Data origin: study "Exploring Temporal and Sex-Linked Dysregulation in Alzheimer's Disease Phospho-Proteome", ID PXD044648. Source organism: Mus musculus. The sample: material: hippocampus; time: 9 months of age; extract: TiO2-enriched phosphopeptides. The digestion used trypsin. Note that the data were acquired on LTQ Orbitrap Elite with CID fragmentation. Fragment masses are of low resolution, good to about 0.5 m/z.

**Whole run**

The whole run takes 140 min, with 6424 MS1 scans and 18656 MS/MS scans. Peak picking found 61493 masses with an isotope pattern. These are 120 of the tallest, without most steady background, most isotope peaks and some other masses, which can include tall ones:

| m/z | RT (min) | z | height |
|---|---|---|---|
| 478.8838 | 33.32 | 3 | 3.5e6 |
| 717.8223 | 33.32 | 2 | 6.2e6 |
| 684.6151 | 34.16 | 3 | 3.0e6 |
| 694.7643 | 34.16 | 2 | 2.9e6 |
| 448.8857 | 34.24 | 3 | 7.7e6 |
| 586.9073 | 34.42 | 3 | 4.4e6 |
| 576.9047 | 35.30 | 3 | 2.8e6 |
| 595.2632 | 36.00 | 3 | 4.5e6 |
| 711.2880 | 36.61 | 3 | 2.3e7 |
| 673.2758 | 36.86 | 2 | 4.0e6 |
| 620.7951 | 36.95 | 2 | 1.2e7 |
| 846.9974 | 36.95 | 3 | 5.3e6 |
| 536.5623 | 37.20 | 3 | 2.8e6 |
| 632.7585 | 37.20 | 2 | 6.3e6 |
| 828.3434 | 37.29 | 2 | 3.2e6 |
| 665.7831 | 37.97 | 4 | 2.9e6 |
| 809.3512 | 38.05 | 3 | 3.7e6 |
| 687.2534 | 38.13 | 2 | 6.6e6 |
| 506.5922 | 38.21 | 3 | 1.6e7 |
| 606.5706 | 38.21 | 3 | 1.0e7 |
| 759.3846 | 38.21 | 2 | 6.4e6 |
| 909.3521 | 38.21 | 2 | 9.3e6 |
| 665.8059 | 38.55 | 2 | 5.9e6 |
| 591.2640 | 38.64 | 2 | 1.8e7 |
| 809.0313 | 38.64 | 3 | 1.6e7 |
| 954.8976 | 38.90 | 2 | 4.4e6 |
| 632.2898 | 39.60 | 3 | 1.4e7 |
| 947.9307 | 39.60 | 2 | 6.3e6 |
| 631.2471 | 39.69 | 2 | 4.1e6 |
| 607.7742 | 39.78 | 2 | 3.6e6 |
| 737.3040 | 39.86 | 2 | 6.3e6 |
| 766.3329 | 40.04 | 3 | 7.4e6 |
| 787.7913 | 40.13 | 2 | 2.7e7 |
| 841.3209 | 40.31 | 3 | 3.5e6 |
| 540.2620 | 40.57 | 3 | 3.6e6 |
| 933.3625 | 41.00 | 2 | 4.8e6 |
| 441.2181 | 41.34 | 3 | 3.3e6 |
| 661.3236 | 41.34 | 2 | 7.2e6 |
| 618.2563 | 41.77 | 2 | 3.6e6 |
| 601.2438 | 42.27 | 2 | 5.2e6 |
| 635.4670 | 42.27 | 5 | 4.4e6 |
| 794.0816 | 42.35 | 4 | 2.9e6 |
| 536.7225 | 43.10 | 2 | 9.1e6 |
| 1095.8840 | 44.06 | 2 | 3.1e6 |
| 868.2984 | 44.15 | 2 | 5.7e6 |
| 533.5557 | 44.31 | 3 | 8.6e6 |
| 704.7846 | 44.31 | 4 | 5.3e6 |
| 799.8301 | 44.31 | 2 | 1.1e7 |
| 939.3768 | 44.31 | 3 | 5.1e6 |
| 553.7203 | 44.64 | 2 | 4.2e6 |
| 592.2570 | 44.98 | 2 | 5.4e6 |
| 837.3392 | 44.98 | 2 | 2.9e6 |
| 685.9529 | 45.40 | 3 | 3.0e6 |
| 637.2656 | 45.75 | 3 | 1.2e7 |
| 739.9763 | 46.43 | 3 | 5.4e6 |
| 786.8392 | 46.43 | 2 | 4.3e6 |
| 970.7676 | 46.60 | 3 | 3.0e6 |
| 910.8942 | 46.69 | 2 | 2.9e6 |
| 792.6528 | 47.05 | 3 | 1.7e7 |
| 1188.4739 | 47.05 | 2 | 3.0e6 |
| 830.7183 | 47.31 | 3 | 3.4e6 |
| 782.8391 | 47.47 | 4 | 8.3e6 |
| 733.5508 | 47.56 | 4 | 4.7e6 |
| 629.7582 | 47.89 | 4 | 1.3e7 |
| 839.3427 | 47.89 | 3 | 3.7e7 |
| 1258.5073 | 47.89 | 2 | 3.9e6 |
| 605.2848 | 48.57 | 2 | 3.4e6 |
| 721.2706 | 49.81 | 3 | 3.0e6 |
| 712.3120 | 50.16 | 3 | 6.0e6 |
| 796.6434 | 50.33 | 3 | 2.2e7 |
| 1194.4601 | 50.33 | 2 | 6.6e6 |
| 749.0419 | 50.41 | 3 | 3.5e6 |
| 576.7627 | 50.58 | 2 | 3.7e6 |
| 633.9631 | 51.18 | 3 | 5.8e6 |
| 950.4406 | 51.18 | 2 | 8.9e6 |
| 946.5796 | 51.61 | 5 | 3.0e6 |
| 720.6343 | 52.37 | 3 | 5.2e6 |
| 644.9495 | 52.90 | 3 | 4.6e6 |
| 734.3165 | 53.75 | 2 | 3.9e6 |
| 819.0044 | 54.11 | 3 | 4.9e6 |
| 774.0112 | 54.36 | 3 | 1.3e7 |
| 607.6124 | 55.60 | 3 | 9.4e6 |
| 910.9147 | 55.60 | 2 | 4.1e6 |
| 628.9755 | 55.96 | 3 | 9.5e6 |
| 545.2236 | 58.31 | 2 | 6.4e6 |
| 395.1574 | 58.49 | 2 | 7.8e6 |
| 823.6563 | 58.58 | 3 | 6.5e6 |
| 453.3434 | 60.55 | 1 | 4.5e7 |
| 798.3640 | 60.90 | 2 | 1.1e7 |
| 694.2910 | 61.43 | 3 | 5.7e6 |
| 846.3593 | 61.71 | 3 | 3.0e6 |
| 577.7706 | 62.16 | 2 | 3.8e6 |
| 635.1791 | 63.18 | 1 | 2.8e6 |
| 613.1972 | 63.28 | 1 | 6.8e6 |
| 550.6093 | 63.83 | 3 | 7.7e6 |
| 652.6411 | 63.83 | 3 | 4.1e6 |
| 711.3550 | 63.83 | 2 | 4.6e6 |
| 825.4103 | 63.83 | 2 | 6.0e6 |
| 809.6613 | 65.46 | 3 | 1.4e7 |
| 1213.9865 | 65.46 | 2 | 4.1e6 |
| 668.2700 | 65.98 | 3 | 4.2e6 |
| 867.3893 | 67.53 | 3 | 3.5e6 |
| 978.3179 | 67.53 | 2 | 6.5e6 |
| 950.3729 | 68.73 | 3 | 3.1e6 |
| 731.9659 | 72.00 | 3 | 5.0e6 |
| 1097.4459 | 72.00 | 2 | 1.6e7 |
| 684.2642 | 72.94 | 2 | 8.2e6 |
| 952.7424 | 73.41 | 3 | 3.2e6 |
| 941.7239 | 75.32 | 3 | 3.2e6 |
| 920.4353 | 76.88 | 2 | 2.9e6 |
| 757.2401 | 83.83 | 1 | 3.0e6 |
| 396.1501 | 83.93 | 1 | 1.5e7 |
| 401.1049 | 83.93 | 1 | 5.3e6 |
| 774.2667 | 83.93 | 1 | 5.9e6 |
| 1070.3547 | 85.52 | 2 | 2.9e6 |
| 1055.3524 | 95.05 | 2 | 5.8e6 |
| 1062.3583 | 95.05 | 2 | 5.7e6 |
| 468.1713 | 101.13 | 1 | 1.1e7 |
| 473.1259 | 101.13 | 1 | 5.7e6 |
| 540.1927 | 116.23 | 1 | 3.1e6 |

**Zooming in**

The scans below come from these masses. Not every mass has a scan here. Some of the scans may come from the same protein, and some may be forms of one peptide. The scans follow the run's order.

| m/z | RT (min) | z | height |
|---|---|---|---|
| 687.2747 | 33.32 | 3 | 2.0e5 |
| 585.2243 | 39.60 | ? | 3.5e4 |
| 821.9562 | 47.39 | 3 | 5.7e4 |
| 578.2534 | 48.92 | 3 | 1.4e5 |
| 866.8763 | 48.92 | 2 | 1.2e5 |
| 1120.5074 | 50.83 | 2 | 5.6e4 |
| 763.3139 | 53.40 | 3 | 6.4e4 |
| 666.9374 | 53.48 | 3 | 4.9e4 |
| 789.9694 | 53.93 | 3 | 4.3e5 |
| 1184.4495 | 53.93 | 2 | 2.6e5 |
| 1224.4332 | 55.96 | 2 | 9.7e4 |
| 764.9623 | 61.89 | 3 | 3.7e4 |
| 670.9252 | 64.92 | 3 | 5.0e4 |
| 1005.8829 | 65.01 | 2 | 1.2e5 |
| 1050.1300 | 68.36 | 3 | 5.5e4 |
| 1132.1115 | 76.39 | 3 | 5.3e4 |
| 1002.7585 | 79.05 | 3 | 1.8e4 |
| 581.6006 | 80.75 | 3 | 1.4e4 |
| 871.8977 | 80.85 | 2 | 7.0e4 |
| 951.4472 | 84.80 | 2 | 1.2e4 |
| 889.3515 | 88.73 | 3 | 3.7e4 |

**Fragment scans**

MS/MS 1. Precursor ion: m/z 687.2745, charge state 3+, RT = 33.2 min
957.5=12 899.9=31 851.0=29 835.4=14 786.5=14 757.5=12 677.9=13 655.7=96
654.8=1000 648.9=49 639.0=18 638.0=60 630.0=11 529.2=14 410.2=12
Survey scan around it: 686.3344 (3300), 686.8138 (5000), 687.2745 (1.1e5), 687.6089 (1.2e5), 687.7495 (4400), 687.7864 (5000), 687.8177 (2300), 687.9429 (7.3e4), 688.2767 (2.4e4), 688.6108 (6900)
First choice: GRAEDEGST[+79.9663]EEGGKADEDK
Estimated confidence: about even, 45%
Also possible: GRAEDEGS[+79.9663]TEEGGKADEDK (about even, 45%)
The fragments leave the site open.
Assigned peaks, taking the likeliest candidate:
654.8: prec-H3PO4 3+
851.0: b_17-H3PO4 2+
899.9: b_17 2+

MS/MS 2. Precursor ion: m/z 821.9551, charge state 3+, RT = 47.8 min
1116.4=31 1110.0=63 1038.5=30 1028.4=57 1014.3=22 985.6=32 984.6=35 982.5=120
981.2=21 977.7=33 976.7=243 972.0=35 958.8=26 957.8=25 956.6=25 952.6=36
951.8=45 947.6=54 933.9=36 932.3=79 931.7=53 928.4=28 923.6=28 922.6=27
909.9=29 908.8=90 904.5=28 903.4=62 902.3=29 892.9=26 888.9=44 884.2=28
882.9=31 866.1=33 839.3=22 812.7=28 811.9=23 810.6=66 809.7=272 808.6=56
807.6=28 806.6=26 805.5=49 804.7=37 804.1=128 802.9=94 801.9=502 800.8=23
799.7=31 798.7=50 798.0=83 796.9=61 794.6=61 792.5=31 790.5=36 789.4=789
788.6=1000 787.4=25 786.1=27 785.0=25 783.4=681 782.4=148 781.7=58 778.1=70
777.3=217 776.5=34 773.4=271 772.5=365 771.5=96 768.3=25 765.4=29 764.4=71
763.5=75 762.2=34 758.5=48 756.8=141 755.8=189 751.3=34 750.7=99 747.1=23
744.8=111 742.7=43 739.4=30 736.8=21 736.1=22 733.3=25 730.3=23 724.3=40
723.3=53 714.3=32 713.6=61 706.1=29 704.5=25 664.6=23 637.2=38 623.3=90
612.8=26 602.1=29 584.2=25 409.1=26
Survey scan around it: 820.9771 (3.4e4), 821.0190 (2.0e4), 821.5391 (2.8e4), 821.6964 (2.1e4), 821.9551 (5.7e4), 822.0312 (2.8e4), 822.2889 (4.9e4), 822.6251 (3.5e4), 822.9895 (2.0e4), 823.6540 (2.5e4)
First choice: EENQTGPTT[+79.9663]T[+79.9663]PS[+79.9663]DTQDLDM[+15.9949]K
Estimated confidence: about even, 55%
Also possible: EENQTGPT[+79.9663]TT[+79.9663]PS[+79.9663]DTQDLDM[+15.9949]K (less likely, 30%)
The fragments leave the site open.
Assigned peaks, taking the likeliest candidate:
409.1: y_3
623.3: y_10 2+
750.7: b_13-H3PO4 2+
804.1: y_12 2+
982.5: y_16 2+
1038.5: b_9

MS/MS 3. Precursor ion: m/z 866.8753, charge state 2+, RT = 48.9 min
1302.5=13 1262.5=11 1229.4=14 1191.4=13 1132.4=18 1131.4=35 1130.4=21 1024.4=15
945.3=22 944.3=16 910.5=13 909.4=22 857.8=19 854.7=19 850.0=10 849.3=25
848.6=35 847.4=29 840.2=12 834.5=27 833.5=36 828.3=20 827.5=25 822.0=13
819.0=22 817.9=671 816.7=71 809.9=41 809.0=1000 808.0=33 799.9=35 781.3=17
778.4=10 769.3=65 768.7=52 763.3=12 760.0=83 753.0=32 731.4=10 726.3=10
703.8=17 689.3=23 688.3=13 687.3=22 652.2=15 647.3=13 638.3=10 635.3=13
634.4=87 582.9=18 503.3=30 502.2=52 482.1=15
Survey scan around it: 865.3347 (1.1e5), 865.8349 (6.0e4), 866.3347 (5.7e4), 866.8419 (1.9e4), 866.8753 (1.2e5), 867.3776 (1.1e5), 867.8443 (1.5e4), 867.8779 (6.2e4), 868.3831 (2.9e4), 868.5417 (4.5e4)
First choice: EVIEAS[+79.9663]DKEGLS[+79.9663]PAK
Estimated confidence: almost certain, 99%
Assigned peaks:
634.4: y_6-H2O
726.3: b_7-H3PO4
753.0: y_13 2+
817.9: prec-H3PO4 2+
909.4: y_8
910.5: y_8 isotope

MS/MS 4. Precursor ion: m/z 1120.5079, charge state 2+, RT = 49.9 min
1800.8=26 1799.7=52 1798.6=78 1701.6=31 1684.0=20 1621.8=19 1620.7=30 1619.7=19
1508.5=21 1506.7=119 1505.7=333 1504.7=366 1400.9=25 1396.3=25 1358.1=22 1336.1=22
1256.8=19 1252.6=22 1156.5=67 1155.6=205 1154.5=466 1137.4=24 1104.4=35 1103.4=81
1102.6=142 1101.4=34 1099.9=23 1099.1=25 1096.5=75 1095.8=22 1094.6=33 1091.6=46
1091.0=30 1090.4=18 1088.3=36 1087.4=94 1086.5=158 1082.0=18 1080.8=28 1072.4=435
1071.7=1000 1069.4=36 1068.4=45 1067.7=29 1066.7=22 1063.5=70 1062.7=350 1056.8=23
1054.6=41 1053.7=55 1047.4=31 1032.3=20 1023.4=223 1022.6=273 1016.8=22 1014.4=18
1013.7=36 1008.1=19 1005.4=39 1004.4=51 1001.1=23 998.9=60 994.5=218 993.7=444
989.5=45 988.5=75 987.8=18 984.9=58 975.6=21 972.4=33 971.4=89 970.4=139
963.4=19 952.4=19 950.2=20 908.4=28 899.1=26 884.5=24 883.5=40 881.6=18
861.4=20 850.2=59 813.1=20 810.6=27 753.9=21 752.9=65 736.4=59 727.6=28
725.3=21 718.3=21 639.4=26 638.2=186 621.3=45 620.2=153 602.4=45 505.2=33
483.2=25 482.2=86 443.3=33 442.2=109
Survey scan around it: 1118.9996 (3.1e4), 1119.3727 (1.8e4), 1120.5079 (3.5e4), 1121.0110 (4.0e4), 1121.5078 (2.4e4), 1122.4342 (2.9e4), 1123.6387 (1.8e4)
First choice: SS[+79.9663]PPATDPGPVPSSPSQEPPTK
Estimated confidence: more likely than not, 65%
Also possible: S[+79.9663]SPPATDPGPVPSSPSQEPPTK (less likely, 25%)
The fragments leave the site open.
Assigned peaks, taking the likeliest candidate:
442.2: y_4
443.3: y_4 isotope
638.2: b_7-H3PO4
639.4: b_7-H3PO4 isotope
718.3: b_7-H2O
752.9: y_15 2+
883.5: y_8
884.5: y_8 isotope
952.4: y_9-H2O
970.4: y_9
971.4: y_9 isotope
988.5: b_11-H3PO4
989.5: b_11-H3PO4 isotope
993.7: y_20 2+
1068.4: b_11-H2O
1069.4: b_11-H2O isotope
1071.7: prec-H3PO4 2+
1086.5: b_11
1087.4: b_11 isotope
1137.4: y_11-NH3
1154.5: y_11
1155.6: y_11 isotope
1252.6: b_13-H2O
1504.7: y_15
1505.7: y_15 isotope
1798.6: b_18
1799.7: b_18 isotope

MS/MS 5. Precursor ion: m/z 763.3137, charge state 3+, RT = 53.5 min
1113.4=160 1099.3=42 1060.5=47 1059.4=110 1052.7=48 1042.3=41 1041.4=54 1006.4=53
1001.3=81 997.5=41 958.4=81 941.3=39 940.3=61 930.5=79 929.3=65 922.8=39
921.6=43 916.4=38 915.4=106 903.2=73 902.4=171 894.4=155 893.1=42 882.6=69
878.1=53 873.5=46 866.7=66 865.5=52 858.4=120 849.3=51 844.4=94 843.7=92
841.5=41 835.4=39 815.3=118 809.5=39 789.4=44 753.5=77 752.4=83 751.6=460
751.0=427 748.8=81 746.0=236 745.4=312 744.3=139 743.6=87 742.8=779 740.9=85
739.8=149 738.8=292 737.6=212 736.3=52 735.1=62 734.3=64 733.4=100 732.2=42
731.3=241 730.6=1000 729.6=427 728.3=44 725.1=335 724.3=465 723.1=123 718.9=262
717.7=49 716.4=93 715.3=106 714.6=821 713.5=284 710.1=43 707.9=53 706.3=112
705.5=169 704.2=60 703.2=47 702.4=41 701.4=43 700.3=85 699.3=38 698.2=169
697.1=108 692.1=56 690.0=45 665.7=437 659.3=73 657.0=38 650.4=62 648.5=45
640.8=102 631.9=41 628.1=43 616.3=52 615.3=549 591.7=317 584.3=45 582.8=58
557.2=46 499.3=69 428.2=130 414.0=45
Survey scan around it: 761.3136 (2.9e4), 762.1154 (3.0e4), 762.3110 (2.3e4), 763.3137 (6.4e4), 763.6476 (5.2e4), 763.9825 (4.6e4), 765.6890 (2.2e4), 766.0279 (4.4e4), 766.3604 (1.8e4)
First choice: EENQTGPTTTPS[+79.9663]DTQDLDMK
Estimated confidence: more likely than not, 65%
Also possible: EENQTGPTTTPSDT[+79.9663]QDLDMK (less likely, 20%)
The fragments leave the site open.
Assigned peaks, taking the likeliest candidate:
615.3: y_10 2+
659.3: b_6
665.7: y_11 2+
730.6: prec-H3PO4 3+
815.3: y_14 2+
843.7: y_15 2+
894.4: y_16 2+
958.4: b_9 or y_17 2+
1059.4: b_10
1060.5: b_10 isotope

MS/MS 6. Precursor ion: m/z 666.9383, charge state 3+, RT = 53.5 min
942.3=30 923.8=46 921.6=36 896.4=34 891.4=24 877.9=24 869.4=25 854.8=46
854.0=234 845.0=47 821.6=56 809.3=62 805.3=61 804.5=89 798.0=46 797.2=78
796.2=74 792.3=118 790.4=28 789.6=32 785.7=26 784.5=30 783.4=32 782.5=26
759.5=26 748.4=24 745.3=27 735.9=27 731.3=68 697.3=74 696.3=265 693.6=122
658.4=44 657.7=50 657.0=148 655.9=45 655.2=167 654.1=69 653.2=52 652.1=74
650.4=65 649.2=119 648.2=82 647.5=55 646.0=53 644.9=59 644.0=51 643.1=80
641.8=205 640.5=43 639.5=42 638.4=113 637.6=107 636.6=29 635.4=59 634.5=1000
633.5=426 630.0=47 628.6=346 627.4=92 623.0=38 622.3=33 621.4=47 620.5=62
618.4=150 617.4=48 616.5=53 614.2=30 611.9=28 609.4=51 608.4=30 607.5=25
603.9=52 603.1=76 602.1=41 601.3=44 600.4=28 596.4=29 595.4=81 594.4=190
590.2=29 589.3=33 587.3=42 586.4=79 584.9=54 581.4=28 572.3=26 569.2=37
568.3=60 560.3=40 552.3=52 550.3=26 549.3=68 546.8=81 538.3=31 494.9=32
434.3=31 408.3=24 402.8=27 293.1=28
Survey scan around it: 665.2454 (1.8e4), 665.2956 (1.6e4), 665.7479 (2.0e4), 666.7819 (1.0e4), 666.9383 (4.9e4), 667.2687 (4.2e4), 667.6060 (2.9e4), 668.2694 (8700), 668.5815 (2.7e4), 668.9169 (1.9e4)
First choice: YEDNKGS[+79.9663]NDSIFDSEAK
Estimated confidence: highly likely, 95%
Assigned peaks:
293.1: b_2
434.3: y_4
546.8: b_10-H3PO4 2+
549.3: y_5
550.3: y_5 isotope
634.5: prec-H3PO4 3+
696.3: y_6
697.3: y_6 isotope
792.3: y_7-NH3
809.3: y_7
854.0: y_15 2+
896.4: y_8

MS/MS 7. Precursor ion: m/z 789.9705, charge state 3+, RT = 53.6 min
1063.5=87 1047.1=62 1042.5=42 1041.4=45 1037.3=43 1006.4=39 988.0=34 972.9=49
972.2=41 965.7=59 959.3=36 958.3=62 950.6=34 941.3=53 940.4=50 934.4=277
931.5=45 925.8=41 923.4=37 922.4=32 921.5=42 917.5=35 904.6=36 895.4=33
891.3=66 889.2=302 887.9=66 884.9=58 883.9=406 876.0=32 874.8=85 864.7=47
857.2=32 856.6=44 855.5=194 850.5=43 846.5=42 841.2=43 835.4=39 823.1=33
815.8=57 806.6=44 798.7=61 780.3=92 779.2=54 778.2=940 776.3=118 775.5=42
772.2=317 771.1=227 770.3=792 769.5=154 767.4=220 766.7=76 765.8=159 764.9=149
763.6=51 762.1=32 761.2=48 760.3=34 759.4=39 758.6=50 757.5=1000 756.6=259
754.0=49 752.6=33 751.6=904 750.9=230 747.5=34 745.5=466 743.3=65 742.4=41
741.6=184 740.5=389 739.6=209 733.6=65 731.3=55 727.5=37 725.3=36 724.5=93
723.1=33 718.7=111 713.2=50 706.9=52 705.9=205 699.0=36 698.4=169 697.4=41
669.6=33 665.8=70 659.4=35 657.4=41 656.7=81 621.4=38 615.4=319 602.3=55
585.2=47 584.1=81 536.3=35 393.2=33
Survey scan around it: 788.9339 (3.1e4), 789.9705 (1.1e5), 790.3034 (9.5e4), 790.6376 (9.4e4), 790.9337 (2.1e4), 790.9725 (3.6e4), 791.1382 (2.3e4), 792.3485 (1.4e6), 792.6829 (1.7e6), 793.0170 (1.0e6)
First choice: EENQTGPTTT[+79.9663]PS[+79.9663]DTQDLDMK
Estimated confidence: highly likely, 90%
Also possible: EENQTGPTTT[+79.9663]PSDT[+79.9663]QDLDMK (less likely, 5%)
The fragments leave the site open.
Assigned peaks, taking the likeliest candidate:
393.2: y_3
584.1: b_5-H2O
602.3: b_5
615.4: y_10 2+
621.4: y_5
656.7: y_11-H3PO4 2+
659.4: b_6
705.9: y_11 2+
750.9: b_13-H2O 2+
756.6: y_12 2+
757.5: prec-H3PO4 3+
850.5: y_7
855.5: y_14 2+
874.8: b_15 2+ or y_15-H2O 2+
883.9: y_15 2+
934.4: y_16 2+
1041.4: b_10-H3PO4

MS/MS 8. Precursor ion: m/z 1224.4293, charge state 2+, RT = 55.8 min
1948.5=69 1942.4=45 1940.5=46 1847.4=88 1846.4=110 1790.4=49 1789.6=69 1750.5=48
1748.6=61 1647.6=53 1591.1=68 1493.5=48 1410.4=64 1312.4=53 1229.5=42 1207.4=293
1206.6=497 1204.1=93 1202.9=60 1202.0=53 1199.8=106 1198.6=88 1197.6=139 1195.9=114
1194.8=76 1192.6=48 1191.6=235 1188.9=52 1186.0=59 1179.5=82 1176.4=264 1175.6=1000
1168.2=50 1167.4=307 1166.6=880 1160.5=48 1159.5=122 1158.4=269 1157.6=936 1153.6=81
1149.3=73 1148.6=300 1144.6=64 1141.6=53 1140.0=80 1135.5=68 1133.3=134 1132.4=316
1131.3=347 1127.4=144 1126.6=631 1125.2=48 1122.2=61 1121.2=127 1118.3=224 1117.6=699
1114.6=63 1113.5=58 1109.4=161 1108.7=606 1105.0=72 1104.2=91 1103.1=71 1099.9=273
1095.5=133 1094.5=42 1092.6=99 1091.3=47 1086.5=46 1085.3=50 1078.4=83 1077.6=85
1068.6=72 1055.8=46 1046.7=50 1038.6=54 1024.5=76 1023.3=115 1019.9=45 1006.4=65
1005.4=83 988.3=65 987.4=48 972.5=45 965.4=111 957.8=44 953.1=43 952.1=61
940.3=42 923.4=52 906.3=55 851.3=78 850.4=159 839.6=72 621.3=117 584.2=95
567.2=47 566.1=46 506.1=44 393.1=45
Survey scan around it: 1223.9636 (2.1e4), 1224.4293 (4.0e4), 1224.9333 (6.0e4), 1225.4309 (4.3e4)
First choice: EENQTGPT[+79.9663]TT[+79.9663]PS[+79.9663]DTQDLDMK
Estimated confidence: about even, 40%
Also possible: EENQTGPTT[+79.9663]T[+79.9663]PS[+79.9663]DTQDLDMK (about even, 40%); EENQT[+79.9663]GPTTT[+79.9663]PS[+79.9663]DTQDLDMK (less likely, 10%)
The fragments leave the site open.
Assigned peaks, taking the likeliest candidate:
393.1: y_3
506.1: y_4
584.2: b_5-H2O
621.3: y_5
850.4: y_7
851.3: y_7 isotope
940.3: b_9-H3PO4
965.4: y_8
1095.5: y_18 2+
1131.3: y_10-H3PO4
1175.6: prec-H3PO4 2+
1229.5: y_10
1312.4: y_11-H3PO4
1410.4: y_11
1493.5: y_12-H2O
1748.6: y_15-H3PO4
1789.6: y_14
1790.4: y_14 isotope
1846.4: y_15
1847.4: y_15 isotope

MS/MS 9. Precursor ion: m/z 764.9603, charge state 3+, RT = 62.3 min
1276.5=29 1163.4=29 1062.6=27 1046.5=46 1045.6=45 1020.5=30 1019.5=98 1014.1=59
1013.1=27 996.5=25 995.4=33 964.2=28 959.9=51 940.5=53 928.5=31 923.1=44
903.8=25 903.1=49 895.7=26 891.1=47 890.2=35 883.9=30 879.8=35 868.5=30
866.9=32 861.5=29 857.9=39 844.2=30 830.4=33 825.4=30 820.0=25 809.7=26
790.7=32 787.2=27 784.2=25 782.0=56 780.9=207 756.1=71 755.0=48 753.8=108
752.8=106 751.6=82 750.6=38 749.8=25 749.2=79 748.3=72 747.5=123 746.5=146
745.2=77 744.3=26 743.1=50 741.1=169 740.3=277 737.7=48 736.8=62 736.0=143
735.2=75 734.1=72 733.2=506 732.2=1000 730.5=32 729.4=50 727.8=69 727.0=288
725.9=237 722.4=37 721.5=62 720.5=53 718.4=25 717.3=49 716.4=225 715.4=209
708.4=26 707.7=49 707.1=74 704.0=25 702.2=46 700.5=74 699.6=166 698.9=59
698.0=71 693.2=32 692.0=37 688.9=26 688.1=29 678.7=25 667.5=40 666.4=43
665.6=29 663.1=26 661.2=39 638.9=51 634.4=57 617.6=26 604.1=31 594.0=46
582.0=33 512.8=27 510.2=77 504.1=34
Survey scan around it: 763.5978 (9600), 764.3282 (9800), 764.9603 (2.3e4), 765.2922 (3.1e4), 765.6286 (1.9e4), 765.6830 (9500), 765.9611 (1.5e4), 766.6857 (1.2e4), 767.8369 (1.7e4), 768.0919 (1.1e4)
First choice: KNDMDEPPPFDYGS[+79.9663]GDEDGK
Estimated confidence: almost certain, 98%
Assigned peaks:
604.1: b_5
715.4: b_6-H2O
716.4: b_12-H2O 2+ or b_6-NH3
746.5: y_8-H3PO4
753.8: b_13 2+
780.9: y_14 2+
787.2: y_7
830.4: b_7

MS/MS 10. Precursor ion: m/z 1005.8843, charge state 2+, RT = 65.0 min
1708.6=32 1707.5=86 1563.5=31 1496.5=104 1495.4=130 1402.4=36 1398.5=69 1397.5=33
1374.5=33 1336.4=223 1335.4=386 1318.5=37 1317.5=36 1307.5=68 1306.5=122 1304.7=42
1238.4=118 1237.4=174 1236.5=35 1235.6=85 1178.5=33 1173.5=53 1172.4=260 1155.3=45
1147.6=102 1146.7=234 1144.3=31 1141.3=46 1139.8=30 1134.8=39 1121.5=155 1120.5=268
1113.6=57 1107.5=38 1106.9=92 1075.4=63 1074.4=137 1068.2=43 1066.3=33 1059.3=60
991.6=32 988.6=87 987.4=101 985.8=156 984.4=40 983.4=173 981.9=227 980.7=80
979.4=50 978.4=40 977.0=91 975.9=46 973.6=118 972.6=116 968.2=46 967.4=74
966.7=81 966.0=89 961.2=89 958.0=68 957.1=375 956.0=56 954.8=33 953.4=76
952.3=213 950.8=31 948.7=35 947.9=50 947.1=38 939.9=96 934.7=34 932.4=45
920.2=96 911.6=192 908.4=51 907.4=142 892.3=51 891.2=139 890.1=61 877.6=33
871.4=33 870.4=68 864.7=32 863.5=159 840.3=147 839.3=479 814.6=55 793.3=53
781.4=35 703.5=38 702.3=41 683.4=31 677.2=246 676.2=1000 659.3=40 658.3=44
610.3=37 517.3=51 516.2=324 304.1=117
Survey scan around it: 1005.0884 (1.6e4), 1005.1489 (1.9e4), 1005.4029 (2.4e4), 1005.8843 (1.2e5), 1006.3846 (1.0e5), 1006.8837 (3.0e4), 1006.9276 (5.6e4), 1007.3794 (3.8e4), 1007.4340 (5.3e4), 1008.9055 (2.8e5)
First choice: GDIYC[+57.0215]S[+79.9663]DPALYC[+57.0215]PDER
Estimated confidence: almost certain, 99%
Assigned peaks:
304.1: y_2
516.2: y_4
517.3: y_4 isotope
676.2: y_5
677.2: y_5 isotope
793.3: b_7-H3PO4
839.3: y_6
840.3: y_6 isotope
863.5: y_13 2+
891.2: b_7
892.3: b_7 isotope
952.3: y_7
953.4: y_7 isotope
957.1: prec-H3PO4 2+
961.2: b_9-H3PO4
1059.3: b_9
1074.4: b_10-H3PO4
1075.4: b_10-H3PO4 isotope
1120.5: y_9
1121.5: y_9 isotope
1172.4: b_10
1173.5: b_10 isotope
1235.6: y_10
1236.5: y_10 isotope
1237.4: b_11-H3PO4
1238.4: b_11-H3PO4 isotope
1304.7: y_11-H3PO4
1317.5: b_11-H2O
1335.4: b_11
1336.4: b_11 isotope
1397.5: b_12-H3PO4
1495.4: b_12
1496.5: b_12 isotope
1707.5: b_14

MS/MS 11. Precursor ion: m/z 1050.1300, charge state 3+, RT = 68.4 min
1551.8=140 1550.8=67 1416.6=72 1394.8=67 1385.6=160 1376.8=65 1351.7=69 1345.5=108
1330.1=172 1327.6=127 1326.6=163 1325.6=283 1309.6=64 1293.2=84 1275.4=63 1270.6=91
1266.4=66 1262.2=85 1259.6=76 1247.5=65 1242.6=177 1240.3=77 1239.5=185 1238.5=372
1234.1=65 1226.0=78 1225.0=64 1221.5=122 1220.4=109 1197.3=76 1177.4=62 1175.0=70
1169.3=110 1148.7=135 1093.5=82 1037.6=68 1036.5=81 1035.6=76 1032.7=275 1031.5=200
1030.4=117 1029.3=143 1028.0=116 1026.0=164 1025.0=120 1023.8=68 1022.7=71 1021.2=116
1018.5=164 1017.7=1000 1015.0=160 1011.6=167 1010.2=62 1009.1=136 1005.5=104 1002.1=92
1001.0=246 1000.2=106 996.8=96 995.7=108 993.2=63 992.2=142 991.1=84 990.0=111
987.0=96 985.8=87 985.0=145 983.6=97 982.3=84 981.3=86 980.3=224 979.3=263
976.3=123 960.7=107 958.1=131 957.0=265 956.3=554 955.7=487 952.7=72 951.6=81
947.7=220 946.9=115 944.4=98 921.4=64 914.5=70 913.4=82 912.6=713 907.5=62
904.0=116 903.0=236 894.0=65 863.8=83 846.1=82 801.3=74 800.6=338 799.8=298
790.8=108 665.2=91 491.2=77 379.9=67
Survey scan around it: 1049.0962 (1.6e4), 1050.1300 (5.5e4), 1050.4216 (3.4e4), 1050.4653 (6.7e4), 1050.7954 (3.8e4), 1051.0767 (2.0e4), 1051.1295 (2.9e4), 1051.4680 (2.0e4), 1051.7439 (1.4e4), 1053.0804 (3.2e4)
First choice: QVVEYYASQGISPGAPRPST[+79.9663]PAM[+15.9949]TPSPS[+79.9663]P
Estimated confidence: less likely, 25%
Also possible: QVVEYYASQGISPGAPRPST[+79.9663]PAM[+15.9949]TPS[+79.9663]PSP (less likely, 20%); QVVEYYASQGISPGAPRPS[+79.9663]TPAM[+15.9949]TPSPS[+79.9663]P (less likely, 15%); QVVEYYASQGISPGAPRPS[+79.9663]TPAM[+15.9949]TPS[+79.9663]PSP (less likely, 15%)
The fragments leave the site open.
Assigned peaks, taking the likeliest candidate:
665.2: y_6
799.8: y_14 2+
863.8: y_16 2+
912.6: y_17 2+
956.3: y_18 2+
1017.7: prec-H3PO4 3+
1148.7: y_22 2+
1169.3: b_22 2+
1175.0: y_23-H2O 2+
1221.5: b_11-NH3
1238.5: b_11
1239.5: b_11 isotope
1242.6: b_23 2+
1247.5: y_12-H3PO4
1293.2: b_24 2+
1325.6: b_12
1326.6: b_12 isotope
1345.5: y_12
1385.6: b_26 2+
1550.8: b_15

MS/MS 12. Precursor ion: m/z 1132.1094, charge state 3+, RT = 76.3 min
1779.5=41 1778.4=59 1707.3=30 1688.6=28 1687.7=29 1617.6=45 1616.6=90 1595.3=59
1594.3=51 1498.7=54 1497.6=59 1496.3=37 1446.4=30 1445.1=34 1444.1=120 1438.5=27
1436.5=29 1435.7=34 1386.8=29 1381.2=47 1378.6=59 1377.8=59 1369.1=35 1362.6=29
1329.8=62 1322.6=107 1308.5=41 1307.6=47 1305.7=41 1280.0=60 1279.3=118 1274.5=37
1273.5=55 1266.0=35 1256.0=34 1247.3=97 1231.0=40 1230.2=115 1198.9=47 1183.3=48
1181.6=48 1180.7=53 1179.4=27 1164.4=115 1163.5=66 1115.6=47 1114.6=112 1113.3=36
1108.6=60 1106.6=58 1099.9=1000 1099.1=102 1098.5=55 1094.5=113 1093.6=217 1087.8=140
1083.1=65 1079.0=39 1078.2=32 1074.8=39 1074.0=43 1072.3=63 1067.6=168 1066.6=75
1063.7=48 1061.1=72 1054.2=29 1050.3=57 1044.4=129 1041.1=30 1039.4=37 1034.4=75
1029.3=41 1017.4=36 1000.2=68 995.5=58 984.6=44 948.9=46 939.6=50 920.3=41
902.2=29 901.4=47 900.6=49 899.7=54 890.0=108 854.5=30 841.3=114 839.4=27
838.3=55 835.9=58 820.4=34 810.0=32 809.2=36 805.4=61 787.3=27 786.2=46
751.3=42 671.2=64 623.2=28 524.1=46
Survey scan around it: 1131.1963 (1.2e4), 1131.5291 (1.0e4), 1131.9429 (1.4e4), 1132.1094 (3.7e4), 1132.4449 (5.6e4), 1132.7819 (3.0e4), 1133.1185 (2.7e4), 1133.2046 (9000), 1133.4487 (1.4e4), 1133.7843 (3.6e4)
First choice: GYSSLDQSPDEKPLVALDT[+79.9663]DS[+79.9663]DDDFDM[+15.9949]SR
Estimated confidence: almost certain, 99%
Assigned peaks:
524.1: y_4
623.2: b_6
671.2: y_5
751.3: b_7
786.2: y_6
787.3: y_6 isotope
838.3: b_8
839.4: b_8 isotope
841.3: y_14-H3PO4 2+
890.0: y_14 2+
1000.2: b_19-H3PO4 2+
1044.4: y_17 2+
1050.3: b_10
1099.9: prec-H3PO4 3+
1108.6: y_18 2+
1164.4: y_19-NH3 2+ or y_19-H2O 2+
1179.4: b_11
1183.3: y_9
1230.2: y_21-H3PO4 2+ or y_20 2+
1247.3: b_22 2+
1256.0: b_23-H3PO4 2+
1279.3: y_21 2+
1307.6: b_12
1308.5: b_12 isotope
1322.6: y_22 2+
1444.1: y_24 2+
1594.3: y_12
1595.3: y_12 isotope
1616.6: b_15
1617.6: b_15 isotope
1687.7: b_16
1688.6: b_16 isotope

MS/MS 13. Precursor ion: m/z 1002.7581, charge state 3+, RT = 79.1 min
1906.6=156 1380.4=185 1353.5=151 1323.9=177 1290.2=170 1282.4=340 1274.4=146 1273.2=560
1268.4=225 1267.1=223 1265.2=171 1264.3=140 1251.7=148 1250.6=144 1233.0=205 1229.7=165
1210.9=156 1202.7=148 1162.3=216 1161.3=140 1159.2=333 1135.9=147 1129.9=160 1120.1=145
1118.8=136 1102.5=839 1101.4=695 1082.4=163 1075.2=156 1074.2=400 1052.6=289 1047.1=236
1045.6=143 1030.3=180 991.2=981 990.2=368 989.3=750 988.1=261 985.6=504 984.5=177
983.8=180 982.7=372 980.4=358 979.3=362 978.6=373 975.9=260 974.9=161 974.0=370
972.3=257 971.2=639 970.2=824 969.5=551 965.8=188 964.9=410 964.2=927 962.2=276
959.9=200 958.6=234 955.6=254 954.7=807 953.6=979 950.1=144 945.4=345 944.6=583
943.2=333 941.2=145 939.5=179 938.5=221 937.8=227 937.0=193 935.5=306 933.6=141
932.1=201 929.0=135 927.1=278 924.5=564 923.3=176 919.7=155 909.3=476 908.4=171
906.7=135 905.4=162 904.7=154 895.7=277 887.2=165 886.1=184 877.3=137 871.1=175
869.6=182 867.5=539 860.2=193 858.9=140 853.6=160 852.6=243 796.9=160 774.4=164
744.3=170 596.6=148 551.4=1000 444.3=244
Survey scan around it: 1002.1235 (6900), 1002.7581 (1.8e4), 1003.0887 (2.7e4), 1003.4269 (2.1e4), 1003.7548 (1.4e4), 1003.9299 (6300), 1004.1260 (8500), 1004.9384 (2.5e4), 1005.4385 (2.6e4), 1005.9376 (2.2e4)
First choice: M[+15.9949]DS[+79.9663]SNTQGIENPGFETTPPFQGMPEAK
Estimated confidence: about even, 45%
Also possible: M[+15.9949]DSS[+79.9663]NTQGIENPGFETTPPFQGMPEAK (about even, 45%)
The fragments leave the site open.
Assigned peaks, taking the likeliest candidate:
444.3: y_4
551.4: y_10 2+
852.6: b_15 2+
860.2: b_7
867.5: y_16 2+
904.7: b_17-H3PO4 2+
924.5: y_17 2+
944.6: b_17-H2O 2+
953.6: b_17 2+
970.2: prec-H3PO4 3+
989.3: y_18 2+
1030.3: b_9
1045.6: y_19 2+
1074.2: y_20 2+
1101.4: y_10
1159.2: b_10
1202.7: y_11
1233.0: b_23-H3PO4 2+
1273.2: b_23-H2O 2+ or b_11
1282.4: b_23 2+
1323.9: y_25-H3PO4 2+
1353.5: b_12-NH3

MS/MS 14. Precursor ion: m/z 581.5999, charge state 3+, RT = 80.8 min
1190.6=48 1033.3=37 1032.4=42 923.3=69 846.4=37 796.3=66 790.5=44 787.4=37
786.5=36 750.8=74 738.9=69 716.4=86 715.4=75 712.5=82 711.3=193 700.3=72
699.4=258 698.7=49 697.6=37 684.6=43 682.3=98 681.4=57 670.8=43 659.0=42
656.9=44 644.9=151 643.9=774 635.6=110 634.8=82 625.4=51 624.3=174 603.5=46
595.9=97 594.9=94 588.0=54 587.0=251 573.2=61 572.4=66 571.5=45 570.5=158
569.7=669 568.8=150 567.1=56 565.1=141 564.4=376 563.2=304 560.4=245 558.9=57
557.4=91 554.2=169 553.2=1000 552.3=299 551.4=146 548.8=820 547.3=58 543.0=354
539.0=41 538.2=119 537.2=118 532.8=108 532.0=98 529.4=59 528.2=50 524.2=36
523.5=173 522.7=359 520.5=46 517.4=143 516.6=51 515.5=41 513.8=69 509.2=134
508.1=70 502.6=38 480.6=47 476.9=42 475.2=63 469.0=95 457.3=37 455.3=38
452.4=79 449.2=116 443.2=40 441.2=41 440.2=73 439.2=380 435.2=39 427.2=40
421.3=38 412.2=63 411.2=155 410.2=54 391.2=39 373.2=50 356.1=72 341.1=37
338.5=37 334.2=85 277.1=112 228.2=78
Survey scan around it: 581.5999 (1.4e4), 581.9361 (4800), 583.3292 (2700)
First choice: EIDVLEFGESAPAAS[+79.9663]K
Estimated confidence: almost certain, 99%
Assigned peaks:
228.2: y_5-H3PO4 2+
439.2: b_4-H2O or y_4-NH3
449.2: y_9 2+
455.3: y_5-H3PO4
457.3: b_4
522.7: y_10 2+
538.2: y_11-H3PO4 2+
548.8: prec-H3PO4 3+
551.4: b_10-H2O 2+
553.2: y_5
554.2: y_5 isotope
560.4: b_10 2+
587.0: b_11-H2O 2+ or y_11 2+
594.9: y_12-H3PO4 2+
595.9: b_11 2+
624.3: y_6
625.4: y_6 isotope
634.8: y_12-H2O 2+
643.9: y_12 2+
681.4: b_6-H2O
699.4: b_6
700.3: b_6 isotope
711.3: y_7
712.5: y_7 isotope
846.4: b_7
1190.6: b_11

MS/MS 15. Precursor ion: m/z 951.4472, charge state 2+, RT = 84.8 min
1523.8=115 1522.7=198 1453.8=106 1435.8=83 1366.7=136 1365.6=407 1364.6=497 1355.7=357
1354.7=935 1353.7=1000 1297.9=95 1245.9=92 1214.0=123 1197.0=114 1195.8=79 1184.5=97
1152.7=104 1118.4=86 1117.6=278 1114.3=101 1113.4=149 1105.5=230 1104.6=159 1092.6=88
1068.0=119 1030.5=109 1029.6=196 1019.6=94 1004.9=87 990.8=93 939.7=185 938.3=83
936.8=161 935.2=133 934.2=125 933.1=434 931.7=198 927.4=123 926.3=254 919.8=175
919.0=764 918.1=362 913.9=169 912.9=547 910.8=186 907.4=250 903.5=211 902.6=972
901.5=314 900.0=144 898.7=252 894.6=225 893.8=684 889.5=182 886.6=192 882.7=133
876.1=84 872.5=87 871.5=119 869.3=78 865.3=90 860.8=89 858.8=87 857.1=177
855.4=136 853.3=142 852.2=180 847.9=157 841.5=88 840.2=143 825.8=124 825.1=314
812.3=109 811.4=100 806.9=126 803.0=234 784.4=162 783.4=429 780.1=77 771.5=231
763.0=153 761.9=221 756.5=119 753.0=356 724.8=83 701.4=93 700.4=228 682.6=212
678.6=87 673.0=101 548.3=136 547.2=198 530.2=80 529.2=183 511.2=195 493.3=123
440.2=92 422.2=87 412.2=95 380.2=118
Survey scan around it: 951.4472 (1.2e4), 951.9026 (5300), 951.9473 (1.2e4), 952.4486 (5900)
First choice: S[+79.9663]LVGTPYWM[+15.9949]APEVISR
Estimated confidence: highly likely, 90%
Assigned peaks:
380.2: b_3
440.2: b_5-H3PO4
700.4: y_6 or b_7-H3PO4
761.9: y_13 2+
771.5: y_7
780.1: b_7-H2O
902.6: prec-H3PO4 2+
918.1: y_8
1104.6: y_9 or b_10-H3PO4
1113.4: b_9-H2O
1114.3: b_9-H2O isotope
1184.5: b_10-H2O
1364.6: y_11
1365.6: y_11 isotope
1522.7: y_13
1523.8: y_13 isotope

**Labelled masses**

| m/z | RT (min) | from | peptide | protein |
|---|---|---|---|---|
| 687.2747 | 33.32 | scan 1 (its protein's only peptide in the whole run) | GRAEDEGST[+79.9663]EEGGKADEDK (site uncertain) | Tceal5 (rests on one peptide) |
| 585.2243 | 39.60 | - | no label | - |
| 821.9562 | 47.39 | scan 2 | EENQTGPTT[+79.9663]T[+79.9663]PS[+79.9663]DTQDLDM[+15.9949]K (site uncertain) | Palm |
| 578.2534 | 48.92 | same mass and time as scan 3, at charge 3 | EVIEAS[+79.9663]DKEGLS[+79.9663]PAK | Prp4k |
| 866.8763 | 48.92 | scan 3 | EVIEAS[+79.9663]DKEGLS[+79.9663]PAK | Prp4k |
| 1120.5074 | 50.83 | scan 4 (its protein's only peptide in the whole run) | SS[+79.9663]PPATDPGPVPSSPSQEPPTK (site uncertain) | Ubxn1 (rests on one peptide) |
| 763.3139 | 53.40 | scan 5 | EENQTGPTTTPS[+79.9663]DTQDLDMK (site uncertain) | Palm |
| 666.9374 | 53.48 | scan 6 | YEDNKGS[+79.9663]NDSIFDSEAK | Pitpnc1 |
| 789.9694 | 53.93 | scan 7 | EENQTGPTTT[+79.9663]PS[+79.9663]DTQDLDMK (site uncertain) | Palm |
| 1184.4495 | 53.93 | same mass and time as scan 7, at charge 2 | EENQTGPTTT[+79.9663]PS[+79.9663]DTQDLDMK (site uncertain) | Palm |
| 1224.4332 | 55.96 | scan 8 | EENQTGPT[+79.9663]TT[+79.9663]PS[+79.9663]DTQDLDMK (site uncertain) | Palm |
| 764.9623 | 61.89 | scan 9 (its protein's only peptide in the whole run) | KNDMDEPPPFDYGS[+79.9663]GDEDGK | Chd5 (rests on one peptide) |
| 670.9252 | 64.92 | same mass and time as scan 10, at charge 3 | GDIYC[+57.0215]S[+79.9663]DPALYC[+57.0215]PDER | Begain |
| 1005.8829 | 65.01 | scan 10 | GDIYC[+57.0215]S[+79.9663]DPALYC[+57.0215]PDER | Begain |
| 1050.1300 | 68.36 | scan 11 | QVVEYYASQGISPGAPRPST[+79.9663]PAM[+15.9949]TPSPS[+79.9663]P (only a guess) | Cpne6, if the peptide is right |
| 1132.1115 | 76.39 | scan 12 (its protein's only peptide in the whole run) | GYSSLDQSPDEKPLVALDT[+79.9663]DS[+79.9663]DDDFDM[+15.9949]SR | Fam219a (rests on one peptide) |
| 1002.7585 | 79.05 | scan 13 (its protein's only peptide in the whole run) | M[+15.9949]DS[+79.9663]SNTQGIENPGFETTPPFQGMPEAK (site uncertain) | Vsir (rests on one peptide) |
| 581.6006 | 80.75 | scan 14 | EIDVLEFGESAPAAS[+79.9663]K | Palm |
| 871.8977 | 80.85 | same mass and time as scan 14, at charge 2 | EIDVLEFGESAPAAS[+79.9663]K | Palm |
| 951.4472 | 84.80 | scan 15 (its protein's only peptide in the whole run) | S[+79.9663]LVGTPYWM[+15.9949]APEVISR | Pak5 (or a close relative) (rests on one peptide) |
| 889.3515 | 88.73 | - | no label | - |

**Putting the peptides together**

- Scans 2, 5, 7, 8 and 14: 2 peptides of Paralemmin-1 (Palm, Q9Z0P4). These scans cover residues 94-109 and 354-373 of its 383 residues.